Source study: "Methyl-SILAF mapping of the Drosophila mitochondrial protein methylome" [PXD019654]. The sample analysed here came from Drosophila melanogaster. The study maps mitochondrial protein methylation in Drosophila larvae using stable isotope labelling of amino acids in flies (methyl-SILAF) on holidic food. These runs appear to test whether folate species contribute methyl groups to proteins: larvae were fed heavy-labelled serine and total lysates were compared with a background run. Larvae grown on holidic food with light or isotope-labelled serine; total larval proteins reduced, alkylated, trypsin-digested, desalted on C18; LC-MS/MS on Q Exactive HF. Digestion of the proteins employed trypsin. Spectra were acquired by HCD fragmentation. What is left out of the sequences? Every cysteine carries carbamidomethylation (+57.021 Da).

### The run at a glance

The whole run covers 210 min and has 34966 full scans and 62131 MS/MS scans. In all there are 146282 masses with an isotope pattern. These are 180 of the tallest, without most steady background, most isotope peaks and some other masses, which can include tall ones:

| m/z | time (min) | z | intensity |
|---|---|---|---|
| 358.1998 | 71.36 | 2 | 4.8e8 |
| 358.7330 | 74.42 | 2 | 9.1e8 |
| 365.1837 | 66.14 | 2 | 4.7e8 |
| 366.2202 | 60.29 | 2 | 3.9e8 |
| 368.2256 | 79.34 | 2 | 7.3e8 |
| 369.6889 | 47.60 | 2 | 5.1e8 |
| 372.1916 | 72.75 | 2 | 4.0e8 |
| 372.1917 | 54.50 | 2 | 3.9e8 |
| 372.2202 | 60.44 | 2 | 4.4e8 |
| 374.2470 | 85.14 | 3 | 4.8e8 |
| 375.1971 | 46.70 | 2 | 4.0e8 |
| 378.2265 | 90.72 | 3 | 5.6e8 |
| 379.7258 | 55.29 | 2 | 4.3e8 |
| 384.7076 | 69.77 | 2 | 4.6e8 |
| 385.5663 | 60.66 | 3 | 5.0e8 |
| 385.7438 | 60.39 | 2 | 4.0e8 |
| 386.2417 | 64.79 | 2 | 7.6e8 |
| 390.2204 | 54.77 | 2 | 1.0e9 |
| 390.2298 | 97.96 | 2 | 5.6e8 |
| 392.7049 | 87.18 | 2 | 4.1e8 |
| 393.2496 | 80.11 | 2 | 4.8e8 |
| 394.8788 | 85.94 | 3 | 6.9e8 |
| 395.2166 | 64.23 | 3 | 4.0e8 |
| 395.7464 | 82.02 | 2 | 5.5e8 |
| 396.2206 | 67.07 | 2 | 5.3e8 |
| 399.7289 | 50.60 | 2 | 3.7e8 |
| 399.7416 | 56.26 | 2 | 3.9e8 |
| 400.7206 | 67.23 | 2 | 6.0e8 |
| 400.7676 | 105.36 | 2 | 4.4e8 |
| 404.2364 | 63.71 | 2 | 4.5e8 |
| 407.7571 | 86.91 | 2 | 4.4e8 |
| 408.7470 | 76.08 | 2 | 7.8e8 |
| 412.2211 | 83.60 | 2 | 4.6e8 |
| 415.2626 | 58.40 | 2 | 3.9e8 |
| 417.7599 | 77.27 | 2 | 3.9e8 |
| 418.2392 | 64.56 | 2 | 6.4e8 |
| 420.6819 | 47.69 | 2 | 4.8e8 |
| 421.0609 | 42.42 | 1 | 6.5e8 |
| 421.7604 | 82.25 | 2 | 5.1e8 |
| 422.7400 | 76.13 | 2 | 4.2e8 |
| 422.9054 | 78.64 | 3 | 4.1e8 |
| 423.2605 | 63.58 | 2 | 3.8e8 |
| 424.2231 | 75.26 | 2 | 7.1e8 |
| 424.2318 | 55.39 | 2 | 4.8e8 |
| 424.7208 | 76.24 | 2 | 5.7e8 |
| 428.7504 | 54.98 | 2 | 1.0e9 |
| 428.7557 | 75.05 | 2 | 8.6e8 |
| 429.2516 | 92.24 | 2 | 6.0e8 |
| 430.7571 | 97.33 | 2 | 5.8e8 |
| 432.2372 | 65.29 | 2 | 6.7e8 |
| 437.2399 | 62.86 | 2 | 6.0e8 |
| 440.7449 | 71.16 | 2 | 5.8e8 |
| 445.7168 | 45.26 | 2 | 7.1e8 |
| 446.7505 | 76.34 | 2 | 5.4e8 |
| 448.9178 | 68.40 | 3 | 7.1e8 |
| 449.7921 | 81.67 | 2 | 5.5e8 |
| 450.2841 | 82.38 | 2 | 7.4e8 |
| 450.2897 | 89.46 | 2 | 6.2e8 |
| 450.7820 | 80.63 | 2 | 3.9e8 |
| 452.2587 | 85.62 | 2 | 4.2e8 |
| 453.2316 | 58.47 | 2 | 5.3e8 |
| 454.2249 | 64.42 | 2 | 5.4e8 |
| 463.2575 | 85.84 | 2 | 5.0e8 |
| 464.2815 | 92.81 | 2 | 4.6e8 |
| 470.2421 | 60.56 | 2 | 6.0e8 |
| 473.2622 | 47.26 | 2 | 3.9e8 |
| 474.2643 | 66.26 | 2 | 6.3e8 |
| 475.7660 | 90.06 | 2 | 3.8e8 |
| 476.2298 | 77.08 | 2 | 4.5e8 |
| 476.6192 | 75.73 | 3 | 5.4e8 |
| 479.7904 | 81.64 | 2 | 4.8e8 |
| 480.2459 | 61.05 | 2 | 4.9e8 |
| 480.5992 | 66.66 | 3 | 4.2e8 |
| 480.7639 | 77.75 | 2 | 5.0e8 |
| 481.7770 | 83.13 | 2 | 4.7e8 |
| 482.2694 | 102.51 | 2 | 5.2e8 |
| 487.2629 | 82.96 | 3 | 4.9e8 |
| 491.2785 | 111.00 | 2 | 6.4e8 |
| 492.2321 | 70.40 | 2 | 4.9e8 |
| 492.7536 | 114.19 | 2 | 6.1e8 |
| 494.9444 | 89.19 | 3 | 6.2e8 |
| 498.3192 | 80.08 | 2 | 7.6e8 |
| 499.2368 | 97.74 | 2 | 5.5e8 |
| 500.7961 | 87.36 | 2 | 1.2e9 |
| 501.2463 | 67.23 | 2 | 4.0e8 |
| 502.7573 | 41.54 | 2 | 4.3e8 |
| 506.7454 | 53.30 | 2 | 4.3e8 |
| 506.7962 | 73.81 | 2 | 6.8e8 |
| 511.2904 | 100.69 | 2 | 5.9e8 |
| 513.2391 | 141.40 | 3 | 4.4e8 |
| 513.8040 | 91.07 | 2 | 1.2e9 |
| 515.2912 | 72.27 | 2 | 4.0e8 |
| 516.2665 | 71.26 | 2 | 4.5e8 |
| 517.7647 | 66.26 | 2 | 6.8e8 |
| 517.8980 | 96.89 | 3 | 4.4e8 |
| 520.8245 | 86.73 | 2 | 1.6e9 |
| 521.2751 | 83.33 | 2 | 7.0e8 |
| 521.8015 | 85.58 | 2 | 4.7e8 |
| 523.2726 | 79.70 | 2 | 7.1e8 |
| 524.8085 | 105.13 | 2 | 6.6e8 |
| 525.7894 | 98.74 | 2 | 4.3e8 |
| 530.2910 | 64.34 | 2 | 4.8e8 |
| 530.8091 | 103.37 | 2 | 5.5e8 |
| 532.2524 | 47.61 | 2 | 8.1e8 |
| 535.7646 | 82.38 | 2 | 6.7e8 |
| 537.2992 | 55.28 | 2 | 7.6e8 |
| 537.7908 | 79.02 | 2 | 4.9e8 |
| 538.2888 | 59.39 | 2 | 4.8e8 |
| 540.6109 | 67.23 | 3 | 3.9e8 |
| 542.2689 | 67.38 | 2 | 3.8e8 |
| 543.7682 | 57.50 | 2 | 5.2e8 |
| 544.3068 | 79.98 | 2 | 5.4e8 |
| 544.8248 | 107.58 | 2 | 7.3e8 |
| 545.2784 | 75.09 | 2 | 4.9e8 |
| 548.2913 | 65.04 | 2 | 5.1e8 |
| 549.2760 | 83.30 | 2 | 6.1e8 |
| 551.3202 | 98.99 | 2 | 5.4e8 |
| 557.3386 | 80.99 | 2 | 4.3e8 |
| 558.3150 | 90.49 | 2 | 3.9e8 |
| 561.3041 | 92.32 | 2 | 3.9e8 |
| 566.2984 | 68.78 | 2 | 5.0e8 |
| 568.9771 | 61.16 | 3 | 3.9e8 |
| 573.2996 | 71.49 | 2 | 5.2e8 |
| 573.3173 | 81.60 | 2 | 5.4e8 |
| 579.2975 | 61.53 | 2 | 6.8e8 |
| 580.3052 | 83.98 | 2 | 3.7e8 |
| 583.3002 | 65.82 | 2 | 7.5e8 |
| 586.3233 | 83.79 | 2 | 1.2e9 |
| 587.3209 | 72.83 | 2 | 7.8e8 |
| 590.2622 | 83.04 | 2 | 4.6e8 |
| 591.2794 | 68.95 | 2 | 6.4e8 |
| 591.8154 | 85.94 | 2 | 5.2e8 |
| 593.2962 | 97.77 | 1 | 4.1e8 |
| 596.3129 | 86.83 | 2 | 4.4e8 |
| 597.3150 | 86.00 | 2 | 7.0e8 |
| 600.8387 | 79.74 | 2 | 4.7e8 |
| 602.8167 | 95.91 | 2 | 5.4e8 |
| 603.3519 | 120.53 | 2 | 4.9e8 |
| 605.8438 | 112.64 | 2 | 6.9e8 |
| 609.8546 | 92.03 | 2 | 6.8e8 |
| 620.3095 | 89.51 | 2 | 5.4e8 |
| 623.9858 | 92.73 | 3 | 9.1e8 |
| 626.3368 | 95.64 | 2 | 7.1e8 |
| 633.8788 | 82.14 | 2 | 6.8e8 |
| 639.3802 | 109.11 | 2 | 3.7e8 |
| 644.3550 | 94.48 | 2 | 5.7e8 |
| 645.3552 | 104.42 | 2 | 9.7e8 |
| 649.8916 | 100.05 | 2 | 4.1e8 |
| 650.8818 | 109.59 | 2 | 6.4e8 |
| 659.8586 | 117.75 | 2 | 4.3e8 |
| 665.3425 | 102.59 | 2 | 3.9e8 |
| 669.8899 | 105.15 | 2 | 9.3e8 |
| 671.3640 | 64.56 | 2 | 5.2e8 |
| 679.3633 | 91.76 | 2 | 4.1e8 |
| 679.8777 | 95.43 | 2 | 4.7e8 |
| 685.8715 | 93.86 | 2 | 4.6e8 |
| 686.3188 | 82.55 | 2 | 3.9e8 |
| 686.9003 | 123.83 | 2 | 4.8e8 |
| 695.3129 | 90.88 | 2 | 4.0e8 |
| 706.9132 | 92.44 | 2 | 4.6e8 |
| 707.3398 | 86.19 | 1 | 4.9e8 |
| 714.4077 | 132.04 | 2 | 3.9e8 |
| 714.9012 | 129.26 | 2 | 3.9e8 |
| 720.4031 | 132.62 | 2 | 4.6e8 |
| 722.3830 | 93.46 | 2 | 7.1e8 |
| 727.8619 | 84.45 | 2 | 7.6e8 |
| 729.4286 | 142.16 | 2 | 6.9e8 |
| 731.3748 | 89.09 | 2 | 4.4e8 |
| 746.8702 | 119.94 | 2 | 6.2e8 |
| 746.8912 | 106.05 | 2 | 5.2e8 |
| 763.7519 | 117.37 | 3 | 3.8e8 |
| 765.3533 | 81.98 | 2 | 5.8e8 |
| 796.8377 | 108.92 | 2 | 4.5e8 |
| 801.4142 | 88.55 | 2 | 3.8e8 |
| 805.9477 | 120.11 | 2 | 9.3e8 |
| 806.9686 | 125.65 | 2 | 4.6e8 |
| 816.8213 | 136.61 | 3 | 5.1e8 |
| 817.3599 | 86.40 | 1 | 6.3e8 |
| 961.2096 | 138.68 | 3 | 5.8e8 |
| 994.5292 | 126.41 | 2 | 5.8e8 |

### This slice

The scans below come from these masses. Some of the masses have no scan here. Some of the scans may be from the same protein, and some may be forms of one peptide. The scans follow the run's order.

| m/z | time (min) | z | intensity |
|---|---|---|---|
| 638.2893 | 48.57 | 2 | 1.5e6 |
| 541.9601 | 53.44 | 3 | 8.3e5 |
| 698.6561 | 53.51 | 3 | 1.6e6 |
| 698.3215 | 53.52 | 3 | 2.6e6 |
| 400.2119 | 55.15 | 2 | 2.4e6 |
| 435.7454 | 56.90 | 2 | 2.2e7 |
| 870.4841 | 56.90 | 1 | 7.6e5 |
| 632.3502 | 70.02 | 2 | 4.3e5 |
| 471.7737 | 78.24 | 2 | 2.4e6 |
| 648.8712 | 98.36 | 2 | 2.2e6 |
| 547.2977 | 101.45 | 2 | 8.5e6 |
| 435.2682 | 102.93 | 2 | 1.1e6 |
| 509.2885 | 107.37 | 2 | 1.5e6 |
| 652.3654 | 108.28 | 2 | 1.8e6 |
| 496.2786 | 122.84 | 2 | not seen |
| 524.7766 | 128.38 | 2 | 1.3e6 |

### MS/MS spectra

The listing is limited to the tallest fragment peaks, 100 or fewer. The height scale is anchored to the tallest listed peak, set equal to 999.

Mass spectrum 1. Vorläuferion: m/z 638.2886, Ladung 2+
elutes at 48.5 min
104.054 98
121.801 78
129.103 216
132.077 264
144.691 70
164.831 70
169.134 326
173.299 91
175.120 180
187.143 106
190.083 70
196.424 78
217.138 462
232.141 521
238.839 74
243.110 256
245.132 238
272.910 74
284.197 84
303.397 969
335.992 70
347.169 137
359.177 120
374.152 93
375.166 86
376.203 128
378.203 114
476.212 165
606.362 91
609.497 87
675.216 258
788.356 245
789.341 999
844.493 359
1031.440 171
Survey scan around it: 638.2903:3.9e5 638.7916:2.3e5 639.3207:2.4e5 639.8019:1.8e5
Putative IDs:
1. IMNQPTDEN(deam)GR, 99%
Labelled peaks: 789.341 y7, 232.141 y2, 217.138 a2, 243.110 internal NQ, 245.132 b2, 175.120 y1, 1031.440 y9, 476.212 y4, 347.169 y3, 359.177 b3, 104.054 imm. M, 374.152 internal MNQ

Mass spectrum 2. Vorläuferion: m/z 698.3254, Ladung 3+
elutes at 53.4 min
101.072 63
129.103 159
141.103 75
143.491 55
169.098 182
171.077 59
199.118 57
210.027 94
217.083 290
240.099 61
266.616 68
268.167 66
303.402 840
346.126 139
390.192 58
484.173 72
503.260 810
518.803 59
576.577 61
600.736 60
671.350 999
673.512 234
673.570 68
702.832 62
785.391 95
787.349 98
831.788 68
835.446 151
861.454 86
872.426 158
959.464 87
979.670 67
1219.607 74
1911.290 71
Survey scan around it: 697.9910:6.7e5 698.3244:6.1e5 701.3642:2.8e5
Putative IDs:
1. TDESSPAVASSTSSNPAPSSGR via the M+1 peak, 90%
Labelled peaks: 671.350 y7, 503.260 y5, 217.083 b2, 169.098 internal PA, 872.426 y9, 346.126 b3, 787.349 b8, 785.391 y8, 959.464 y10, 141.103 internal PA-28, 268.167 internal PAV

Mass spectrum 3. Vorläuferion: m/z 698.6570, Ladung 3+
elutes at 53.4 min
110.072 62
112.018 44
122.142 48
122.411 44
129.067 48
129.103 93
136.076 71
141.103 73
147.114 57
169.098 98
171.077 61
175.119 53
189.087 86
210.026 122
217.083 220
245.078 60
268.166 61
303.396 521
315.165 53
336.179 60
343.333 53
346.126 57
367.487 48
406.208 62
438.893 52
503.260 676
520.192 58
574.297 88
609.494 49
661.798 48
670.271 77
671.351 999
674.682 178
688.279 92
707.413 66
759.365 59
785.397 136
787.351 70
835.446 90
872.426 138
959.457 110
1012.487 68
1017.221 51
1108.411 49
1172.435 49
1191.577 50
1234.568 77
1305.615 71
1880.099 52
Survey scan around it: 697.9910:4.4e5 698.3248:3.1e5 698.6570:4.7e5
Putative IDs:
1. TDESSPAVASSTSSNPAPSSGR via the M+2 peak, 99%
Labelled peaks: 671.351 y7, 503.260 y5, 217.083 b2, 872.426 y9, 785.397 y8, 959.457 y10, 169.098 internal PA, 688.279 b7, 574.297 y6, 189.087 a2, 670.271 b7-18, 1234.568 y13, 141.103 internal PA-28, 1305.615 y14, 787.351 b8, 406.208 y4, 268.166 internal PAV, 245.078 internal DE, 336.179 y7(2+), 520.192 b5, 346.126 b3, 175.119 y1

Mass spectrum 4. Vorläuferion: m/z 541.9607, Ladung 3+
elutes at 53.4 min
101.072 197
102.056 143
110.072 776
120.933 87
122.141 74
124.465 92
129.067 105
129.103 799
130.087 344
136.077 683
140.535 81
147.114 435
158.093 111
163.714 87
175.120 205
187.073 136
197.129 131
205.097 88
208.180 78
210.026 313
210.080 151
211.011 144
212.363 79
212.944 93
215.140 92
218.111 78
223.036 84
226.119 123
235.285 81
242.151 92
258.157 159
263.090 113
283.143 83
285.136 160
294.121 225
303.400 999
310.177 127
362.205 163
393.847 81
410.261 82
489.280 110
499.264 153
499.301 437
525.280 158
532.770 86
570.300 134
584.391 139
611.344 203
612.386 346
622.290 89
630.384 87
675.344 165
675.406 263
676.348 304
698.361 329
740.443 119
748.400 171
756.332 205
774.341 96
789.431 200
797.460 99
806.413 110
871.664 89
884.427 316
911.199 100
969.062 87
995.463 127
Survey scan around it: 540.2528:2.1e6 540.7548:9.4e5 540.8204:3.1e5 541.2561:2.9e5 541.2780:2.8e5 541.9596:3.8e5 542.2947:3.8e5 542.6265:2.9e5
Putative IDs:
1. TRLQIQGEGAAHSAGK, 99%
Labelled peaks: 129.103 y1-18, 110.072 imm. H, 499.301 b4, 147.114 y1, 612.386 b5, 130.087 y1-17, 698.361 y8, 884.427 y10, 101.072 imm. Q, 362.205 y4, 258.157 b2, 499.264 y5, 102.056 imm. E, 584.391 a5, 570.300 y6, 995.463 y11-17, 740.443 b6, 797.460 b7

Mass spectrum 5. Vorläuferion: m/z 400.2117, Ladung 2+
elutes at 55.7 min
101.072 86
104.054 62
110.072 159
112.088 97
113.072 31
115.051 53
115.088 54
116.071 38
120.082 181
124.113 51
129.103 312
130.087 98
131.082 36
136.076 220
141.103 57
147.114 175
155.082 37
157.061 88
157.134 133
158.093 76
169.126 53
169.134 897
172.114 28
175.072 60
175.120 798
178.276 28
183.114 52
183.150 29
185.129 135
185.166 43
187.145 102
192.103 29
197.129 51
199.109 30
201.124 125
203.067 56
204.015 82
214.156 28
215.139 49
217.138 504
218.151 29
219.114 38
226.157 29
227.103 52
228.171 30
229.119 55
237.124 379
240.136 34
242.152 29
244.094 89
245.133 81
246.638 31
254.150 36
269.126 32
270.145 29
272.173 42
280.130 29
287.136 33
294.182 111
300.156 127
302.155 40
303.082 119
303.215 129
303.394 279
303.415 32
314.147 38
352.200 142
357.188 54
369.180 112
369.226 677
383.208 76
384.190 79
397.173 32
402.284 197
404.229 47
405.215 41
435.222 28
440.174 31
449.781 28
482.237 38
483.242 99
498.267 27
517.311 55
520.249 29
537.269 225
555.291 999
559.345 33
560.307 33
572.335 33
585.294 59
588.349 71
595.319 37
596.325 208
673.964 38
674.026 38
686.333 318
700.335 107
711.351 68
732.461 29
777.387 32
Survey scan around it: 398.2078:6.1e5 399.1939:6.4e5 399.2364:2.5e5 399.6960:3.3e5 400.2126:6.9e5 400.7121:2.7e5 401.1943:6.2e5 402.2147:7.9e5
Putative IDs:
1. LMGEPPR, 99%
Labelled peaks: 555.291 y5, 175.120 y1, 369.226 y3, 217.138 a2, 686.333 y6, 352.200 y3-17, 112.088 imm. R-17, 245.133 b2, 158.093 y1-17, 104.054 imm. M, 272.173 y2, 302.155 b3, 498.267 y4

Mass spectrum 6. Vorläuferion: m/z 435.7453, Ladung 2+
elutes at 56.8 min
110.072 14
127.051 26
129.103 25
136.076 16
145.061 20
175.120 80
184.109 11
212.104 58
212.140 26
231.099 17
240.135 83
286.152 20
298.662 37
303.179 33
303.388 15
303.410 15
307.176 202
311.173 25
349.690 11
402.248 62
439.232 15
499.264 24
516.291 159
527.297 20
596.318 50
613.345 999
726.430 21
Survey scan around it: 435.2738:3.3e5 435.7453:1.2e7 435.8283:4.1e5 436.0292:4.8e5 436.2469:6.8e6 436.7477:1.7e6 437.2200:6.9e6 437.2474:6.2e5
Putative IDs:
1. GSIPNVQR, 99%
Labelled peaks: 613.345 y5, 307.176 y5(2+), 516.291 y4, 240.135 b3-18, 175.120 y1, 402.248 y3, 212.104 internal PN, 596.318 y5-17, 298.662 y5-17(2+), 303.179 y2, 127.051 b2-18, 311.173 internal PNV, 499.264 y4-17, 726.430 y6, 286.152 y2-17, 145.061 b2, 439.232 internal PNVQ, 184.109 internal PN-28

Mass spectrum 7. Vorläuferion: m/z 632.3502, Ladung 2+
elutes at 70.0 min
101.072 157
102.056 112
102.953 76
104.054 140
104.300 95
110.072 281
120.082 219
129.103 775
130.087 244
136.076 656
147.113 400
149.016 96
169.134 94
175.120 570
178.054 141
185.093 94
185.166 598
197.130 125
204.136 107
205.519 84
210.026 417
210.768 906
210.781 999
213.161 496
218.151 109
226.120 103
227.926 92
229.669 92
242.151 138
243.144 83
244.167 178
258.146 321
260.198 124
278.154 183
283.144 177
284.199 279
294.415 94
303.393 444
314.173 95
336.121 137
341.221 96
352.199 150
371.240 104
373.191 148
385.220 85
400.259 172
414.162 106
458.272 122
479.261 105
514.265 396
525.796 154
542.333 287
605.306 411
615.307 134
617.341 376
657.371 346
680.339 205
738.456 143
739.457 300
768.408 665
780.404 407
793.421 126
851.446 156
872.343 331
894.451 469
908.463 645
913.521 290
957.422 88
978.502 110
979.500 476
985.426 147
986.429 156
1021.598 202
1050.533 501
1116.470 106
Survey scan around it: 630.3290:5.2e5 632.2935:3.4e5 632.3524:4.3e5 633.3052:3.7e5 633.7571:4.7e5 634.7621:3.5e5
Putative IDs: unassigned

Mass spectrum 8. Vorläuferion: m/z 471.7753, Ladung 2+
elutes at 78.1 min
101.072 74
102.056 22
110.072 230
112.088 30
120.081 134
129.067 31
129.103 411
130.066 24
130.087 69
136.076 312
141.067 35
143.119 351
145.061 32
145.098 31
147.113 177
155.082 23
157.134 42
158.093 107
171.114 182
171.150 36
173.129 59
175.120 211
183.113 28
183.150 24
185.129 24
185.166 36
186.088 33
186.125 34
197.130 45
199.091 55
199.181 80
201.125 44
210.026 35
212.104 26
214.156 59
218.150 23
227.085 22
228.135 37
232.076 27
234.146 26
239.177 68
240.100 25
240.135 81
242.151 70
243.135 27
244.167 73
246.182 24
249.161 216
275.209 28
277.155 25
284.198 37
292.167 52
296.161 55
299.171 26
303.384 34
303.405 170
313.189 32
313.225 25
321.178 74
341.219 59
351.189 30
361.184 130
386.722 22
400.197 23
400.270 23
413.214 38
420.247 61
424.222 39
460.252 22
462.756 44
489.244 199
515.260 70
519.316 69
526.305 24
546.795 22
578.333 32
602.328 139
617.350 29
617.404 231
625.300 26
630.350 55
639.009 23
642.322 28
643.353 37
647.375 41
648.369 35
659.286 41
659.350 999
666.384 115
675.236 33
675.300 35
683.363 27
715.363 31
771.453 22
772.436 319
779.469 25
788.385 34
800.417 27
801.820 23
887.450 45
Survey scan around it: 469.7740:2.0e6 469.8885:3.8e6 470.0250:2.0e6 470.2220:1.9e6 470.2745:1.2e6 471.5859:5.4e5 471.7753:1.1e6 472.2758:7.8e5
Putative IDs:
1. GLIGIQGER, 99%
Labelled peaks: 659.350 y6, 143.119 a2, 772.436 y7, 175.120 y1, 489.244 y4, 171.114 b2, 602.328 y5, 361.184 y3, 158.093 y1-17, 101.072 imm. Q, 341.219 b4, 284.198 b3, 112.088 imm. R-17, 642.322 y6-17, 299.171 internal GIQ, 313.225 a4, 102.056 imm. E, 386.722 y7(2+)

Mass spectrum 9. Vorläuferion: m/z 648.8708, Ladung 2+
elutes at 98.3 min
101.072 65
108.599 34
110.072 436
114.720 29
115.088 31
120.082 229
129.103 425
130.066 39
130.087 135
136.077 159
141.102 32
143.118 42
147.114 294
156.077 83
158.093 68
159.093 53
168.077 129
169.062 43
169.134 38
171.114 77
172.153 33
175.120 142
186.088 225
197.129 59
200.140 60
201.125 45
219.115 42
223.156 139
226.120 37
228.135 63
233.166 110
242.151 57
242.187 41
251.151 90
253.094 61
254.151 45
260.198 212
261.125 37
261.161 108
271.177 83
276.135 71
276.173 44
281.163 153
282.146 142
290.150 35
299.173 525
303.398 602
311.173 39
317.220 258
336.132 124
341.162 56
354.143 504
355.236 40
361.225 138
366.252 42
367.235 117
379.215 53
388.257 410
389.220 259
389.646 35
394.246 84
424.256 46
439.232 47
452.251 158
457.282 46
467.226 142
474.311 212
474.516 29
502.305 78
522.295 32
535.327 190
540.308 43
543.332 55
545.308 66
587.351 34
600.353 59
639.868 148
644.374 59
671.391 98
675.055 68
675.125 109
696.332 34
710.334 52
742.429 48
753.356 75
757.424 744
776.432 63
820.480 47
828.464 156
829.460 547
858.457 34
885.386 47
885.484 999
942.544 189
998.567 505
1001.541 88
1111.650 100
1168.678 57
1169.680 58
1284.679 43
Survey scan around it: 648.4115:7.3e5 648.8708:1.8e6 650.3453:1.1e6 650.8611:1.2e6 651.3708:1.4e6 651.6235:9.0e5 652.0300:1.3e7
Putative IDs:
1. QGLIGAP(ox)GLIGER, 90%
Labelled peaks: 885.484 y9, 757.424 y7, 299.173 b3, 998.567 y10, 186.088 b2, 452.251 b5-17, 828.464 y8, 281.163 b3-18, 639.868 parent-18(2+), 175.120 y1, 282.146 b3-17, 168.077 b2-18, 1111.650 y11, 394.246 b4-18, 271.177 a3, 158.093 a2, 101.072 a1, 644.374 y6, 1169.680 y12 isotope, 242.151 internal IGA, 1168.678 y12, 379.215 y7(2+), 169.062 b2-17, 355.236 internal LIGA, 587.351 y5

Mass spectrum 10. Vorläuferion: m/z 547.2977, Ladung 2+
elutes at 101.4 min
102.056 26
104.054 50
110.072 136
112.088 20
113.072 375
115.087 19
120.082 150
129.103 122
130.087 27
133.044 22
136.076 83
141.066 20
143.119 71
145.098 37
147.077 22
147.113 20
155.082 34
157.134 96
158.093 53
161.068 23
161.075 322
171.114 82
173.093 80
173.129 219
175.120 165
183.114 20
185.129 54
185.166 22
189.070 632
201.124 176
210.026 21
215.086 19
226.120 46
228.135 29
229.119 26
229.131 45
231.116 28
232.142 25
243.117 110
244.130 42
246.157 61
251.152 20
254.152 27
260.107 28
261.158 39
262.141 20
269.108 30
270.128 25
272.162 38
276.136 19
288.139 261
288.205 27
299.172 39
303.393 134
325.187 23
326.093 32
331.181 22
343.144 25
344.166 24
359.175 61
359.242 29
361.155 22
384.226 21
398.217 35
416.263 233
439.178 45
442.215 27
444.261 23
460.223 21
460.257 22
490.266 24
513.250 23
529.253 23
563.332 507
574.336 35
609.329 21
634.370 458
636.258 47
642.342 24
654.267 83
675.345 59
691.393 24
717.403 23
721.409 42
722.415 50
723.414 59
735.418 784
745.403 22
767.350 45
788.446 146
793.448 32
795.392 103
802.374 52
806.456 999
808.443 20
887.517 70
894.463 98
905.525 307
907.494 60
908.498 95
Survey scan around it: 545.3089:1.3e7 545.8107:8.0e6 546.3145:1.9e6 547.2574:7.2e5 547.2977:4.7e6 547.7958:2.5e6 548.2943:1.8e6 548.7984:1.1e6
Putative IDs:
1. GMVATAFGIAR, 99%
Labelled peaks: 806.456 y8, 735.418 y7, 189.070 b2, 563.332 y5, 634.370 y6, 161.075 a2, 905.525 y9, 288.139 b3, 416.263 y4, 175.120 y1, 120.082 imm. F, 788.446 y8-18, 157.134 internal IA-28, 171.114 internal VA, 173.093 internal AT, 143.119 internal VA-28, 887.517 y9-18, 246.157 y2, 359.175 b4, 185.129 internal IA, 158.093 y1-17, 104.054 imm. M, 226.120 internal ATA-18, 229.131 y2-17, 244.130 internal ATA, 272.162 internal VAT, 145.098 internal AT-28, 155.082 internal AT-18, 359.242 y3, 231.116 internal MV, 442.215 b5-18, 254.152 internal VAT-18, 270.128 b3-18, 717.403 y7-18, 513.250 b6-18, 444.261 y9-18(2+), 331.181 a4, 460.223 b5, 112.088 imm. R-17, 276.136 internal AFG

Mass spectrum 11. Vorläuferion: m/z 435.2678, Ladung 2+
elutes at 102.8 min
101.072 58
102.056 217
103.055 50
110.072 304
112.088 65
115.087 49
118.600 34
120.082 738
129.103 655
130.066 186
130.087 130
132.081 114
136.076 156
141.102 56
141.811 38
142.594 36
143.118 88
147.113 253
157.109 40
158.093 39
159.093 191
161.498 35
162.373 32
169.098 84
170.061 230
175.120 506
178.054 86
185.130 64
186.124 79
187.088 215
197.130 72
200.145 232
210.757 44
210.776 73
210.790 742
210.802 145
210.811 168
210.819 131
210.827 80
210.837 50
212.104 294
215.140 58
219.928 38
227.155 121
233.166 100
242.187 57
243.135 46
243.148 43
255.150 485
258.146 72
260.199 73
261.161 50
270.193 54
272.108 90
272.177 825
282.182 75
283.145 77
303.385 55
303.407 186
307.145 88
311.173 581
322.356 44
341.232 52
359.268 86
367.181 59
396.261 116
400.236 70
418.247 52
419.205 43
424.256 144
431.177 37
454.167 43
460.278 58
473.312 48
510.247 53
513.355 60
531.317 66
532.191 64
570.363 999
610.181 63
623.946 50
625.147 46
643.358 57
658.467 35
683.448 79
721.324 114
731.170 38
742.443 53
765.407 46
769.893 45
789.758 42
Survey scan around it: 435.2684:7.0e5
Putative IDs:
1. WIPNVLK, 99%
Labelled peaks: 570.363 y5, 272.177 a2, 129.103 y1-18, 311.173 internal PNV, 147.113 y1, 159.093 imm. W, 424.256 internal IPNV, 130.087 y1-17, 359.268 y3, 683.448 y6, 260.199 y2, 242.187 y2-18, 473.312 y4

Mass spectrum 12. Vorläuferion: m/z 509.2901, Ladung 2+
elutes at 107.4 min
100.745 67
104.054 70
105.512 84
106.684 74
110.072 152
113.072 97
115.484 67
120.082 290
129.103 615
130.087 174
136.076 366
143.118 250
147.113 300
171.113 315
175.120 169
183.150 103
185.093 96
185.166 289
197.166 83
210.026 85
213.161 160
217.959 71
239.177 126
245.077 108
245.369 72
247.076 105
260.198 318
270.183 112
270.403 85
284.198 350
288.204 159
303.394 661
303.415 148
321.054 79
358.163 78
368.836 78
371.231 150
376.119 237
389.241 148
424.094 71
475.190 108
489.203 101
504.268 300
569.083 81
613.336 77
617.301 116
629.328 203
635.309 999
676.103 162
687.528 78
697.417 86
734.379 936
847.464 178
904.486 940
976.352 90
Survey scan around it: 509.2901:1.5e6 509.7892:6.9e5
Putative IDs:
1. LGLVMDELK, 99%
Labelled peaks: 635.309 y5, 904.486 y8, 734.379 y6, 129.103 y1-18, 284.198 b3, 260.198 y2, 171.113 b2, 504.268 y4, 147.113 y1, 185.166 internal LV-28, 143.118 a2, 376.119 internal MDE, 847.464 y7, 130.087 y1-17, 213.161 internal LV, 371.231 y3-18, 389.241 y3, 617.301 y5-18, 270.183 internal GLV, 475.190 internal VMDE, 245.077 internal DE, 247.076 internal MD, 489.203 internal MDEL, 358.163 internal DEL, 104.054 imm. M

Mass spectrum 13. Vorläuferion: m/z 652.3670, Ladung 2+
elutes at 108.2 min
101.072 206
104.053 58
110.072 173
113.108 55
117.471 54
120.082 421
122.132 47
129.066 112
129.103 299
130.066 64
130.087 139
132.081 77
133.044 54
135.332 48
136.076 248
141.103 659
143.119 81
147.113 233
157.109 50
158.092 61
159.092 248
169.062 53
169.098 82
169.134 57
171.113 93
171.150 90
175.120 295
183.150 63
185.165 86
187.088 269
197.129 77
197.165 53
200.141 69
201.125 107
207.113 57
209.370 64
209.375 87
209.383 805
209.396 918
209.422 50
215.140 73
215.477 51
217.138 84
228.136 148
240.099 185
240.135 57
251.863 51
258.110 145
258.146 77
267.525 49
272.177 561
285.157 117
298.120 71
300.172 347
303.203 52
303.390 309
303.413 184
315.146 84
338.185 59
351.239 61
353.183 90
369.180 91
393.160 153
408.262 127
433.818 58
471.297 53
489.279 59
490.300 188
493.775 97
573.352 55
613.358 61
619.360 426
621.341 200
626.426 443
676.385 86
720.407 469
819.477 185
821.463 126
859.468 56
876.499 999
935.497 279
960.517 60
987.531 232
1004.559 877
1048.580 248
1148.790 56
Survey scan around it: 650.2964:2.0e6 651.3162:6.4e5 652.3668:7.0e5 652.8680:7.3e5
Putative IDs:
1. LWQGVTPALYR, 99%
Labelled peaks: 876.499 y8, 1004.559 y9, 272.177 a2, 720.407 y6, 619.360 y5, 300.172 b2, 175.120 y1, 136.076 imm. Y, 159.092 imm. W, 987.531 y9-17, 101.072 imm. Q, 819.477 y7, 285.157 internal QGV, 493.775 y9-18(2+), 258.146 internal GVT, 158.092 y1-17, 338.185 y2, 240.135 internal GVT-18, 859.468 y8-17, 157.109 y1-18
Looks chimeric with: EQLNSLMTTLR (2+), giving 258.110 b2, 490.300 y4, 621.341 y5, 821.463 y7, 935.497 y8

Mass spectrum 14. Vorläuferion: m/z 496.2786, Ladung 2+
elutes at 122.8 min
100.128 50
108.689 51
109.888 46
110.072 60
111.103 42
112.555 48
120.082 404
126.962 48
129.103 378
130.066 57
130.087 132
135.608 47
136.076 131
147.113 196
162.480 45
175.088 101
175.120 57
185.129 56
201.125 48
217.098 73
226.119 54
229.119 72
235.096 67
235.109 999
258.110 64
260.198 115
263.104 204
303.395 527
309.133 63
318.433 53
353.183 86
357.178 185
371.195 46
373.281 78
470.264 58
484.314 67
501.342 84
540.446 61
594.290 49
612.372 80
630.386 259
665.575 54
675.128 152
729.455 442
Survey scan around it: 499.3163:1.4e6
Putative IDs:
1. DFVEQLLK, 99%
Labelled peaks: 235.109 a2, 729.455 y6, 120.082 imm. F, 129.103 y1-18, 630.386 y5, 263.104 b2, 147.113 y1, 357.178 internal VEQ, 130.087 y1-17, 260.198 y2, 353.183 internal EQL-18, 501.342 y4, 612.372 y5-18, 373.281 y3, 229.119 internal VE, 484.314 y4-17, 258.110 internal EQ, 470.264 internal VEQL, 201.125 internal VE-28, 371.195 internal EQL

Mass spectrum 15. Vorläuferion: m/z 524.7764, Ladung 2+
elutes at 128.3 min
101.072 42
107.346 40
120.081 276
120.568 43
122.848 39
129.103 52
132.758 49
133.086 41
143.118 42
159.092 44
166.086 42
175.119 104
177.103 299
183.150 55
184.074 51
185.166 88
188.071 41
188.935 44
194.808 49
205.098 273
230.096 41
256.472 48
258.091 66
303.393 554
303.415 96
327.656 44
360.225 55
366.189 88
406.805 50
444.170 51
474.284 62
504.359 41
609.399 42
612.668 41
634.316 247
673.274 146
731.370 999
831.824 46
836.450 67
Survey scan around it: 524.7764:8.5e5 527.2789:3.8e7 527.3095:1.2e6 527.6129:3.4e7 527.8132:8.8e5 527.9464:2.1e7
Putative IDs:
1. GFLPCWIR, 99%
Labelled peaks: 731.370 y5, 177.103 a2, 120.081 imm. F, 205.098 b2, 634.316 y4, 175.119 y1, 366.189 y5(2+), 258.091 internal PC, 474.284 y3, 444.170 internal PCW, 159.092 imm. W, 230.096 internal PC-28

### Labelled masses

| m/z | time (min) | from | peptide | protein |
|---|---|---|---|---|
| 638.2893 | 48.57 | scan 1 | IMNQPTDEN(deam)GR | Ucp4A |
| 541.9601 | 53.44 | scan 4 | TRLQIQGEGAAHSAGK | Ucp4A |
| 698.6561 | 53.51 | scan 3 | TDESSPAVASSTSSNPAPSSGR via the M+2 peak | Ucp4A |
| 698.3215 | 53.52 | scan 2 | TDESSPAVASSTSSNPAPSSGR via the M+1 peak | Ucp4A |
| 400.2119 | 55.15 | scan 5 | LMGEPPR | Ucp4A |
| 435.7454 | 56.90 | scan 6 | GSIPNVQR | Ucp4A |
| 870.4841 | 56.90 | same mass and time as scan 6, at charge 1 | GSIPNVQR | Ucp4A |
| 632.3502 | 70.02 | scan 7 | unknown | - |
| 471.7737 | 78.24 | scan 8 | GLIGIQGER | Col4a1 |
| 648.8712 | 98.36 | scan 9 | QGLIGAP(ox)GLIGER | Col4a1 |
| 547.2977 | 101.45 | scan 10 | GMVATAFGIAR | Ucp4A |
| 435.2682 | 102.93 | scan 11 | WIPNVLK | GM13341p (Q9VNH2) |
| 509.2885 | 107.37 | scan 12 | LGLVMDELK | GM13341p (Q9VNH2) |
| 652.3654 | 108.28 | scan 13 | LWQGVTPALYR | Ucp4A |
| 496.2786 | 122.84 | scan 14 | DFVEQLLK | GM13341p (Q9VNH2) |
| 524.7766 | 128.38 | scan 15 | GFLPCWIR | Ucp4A |

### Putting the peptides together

- Scans 1, 2, 3, 4, 5, 6, 10, 13 and 15: 8 peptides of RH64870p (Ucp4A, Q9VX14). These scans cover residues 5-26, 66-81, 88-98, 105-115, 180-186, 209-216, 273-283 and 309-316 of its 340 residues.
- Scans 8 and 9: 2 peptides of Collagen alpha-1(IV) chain (Col4a1, P08120). These scans cover residues 1311-1323 and 1489-1497 of its 1779 residues.
- Scans 11, 12 and 14: 3 peptides of GM13341p (Dmel\CG2100, Q9VNH2). These scans cover residues 389-396, 432-440 and 458-464 of its 477 residues.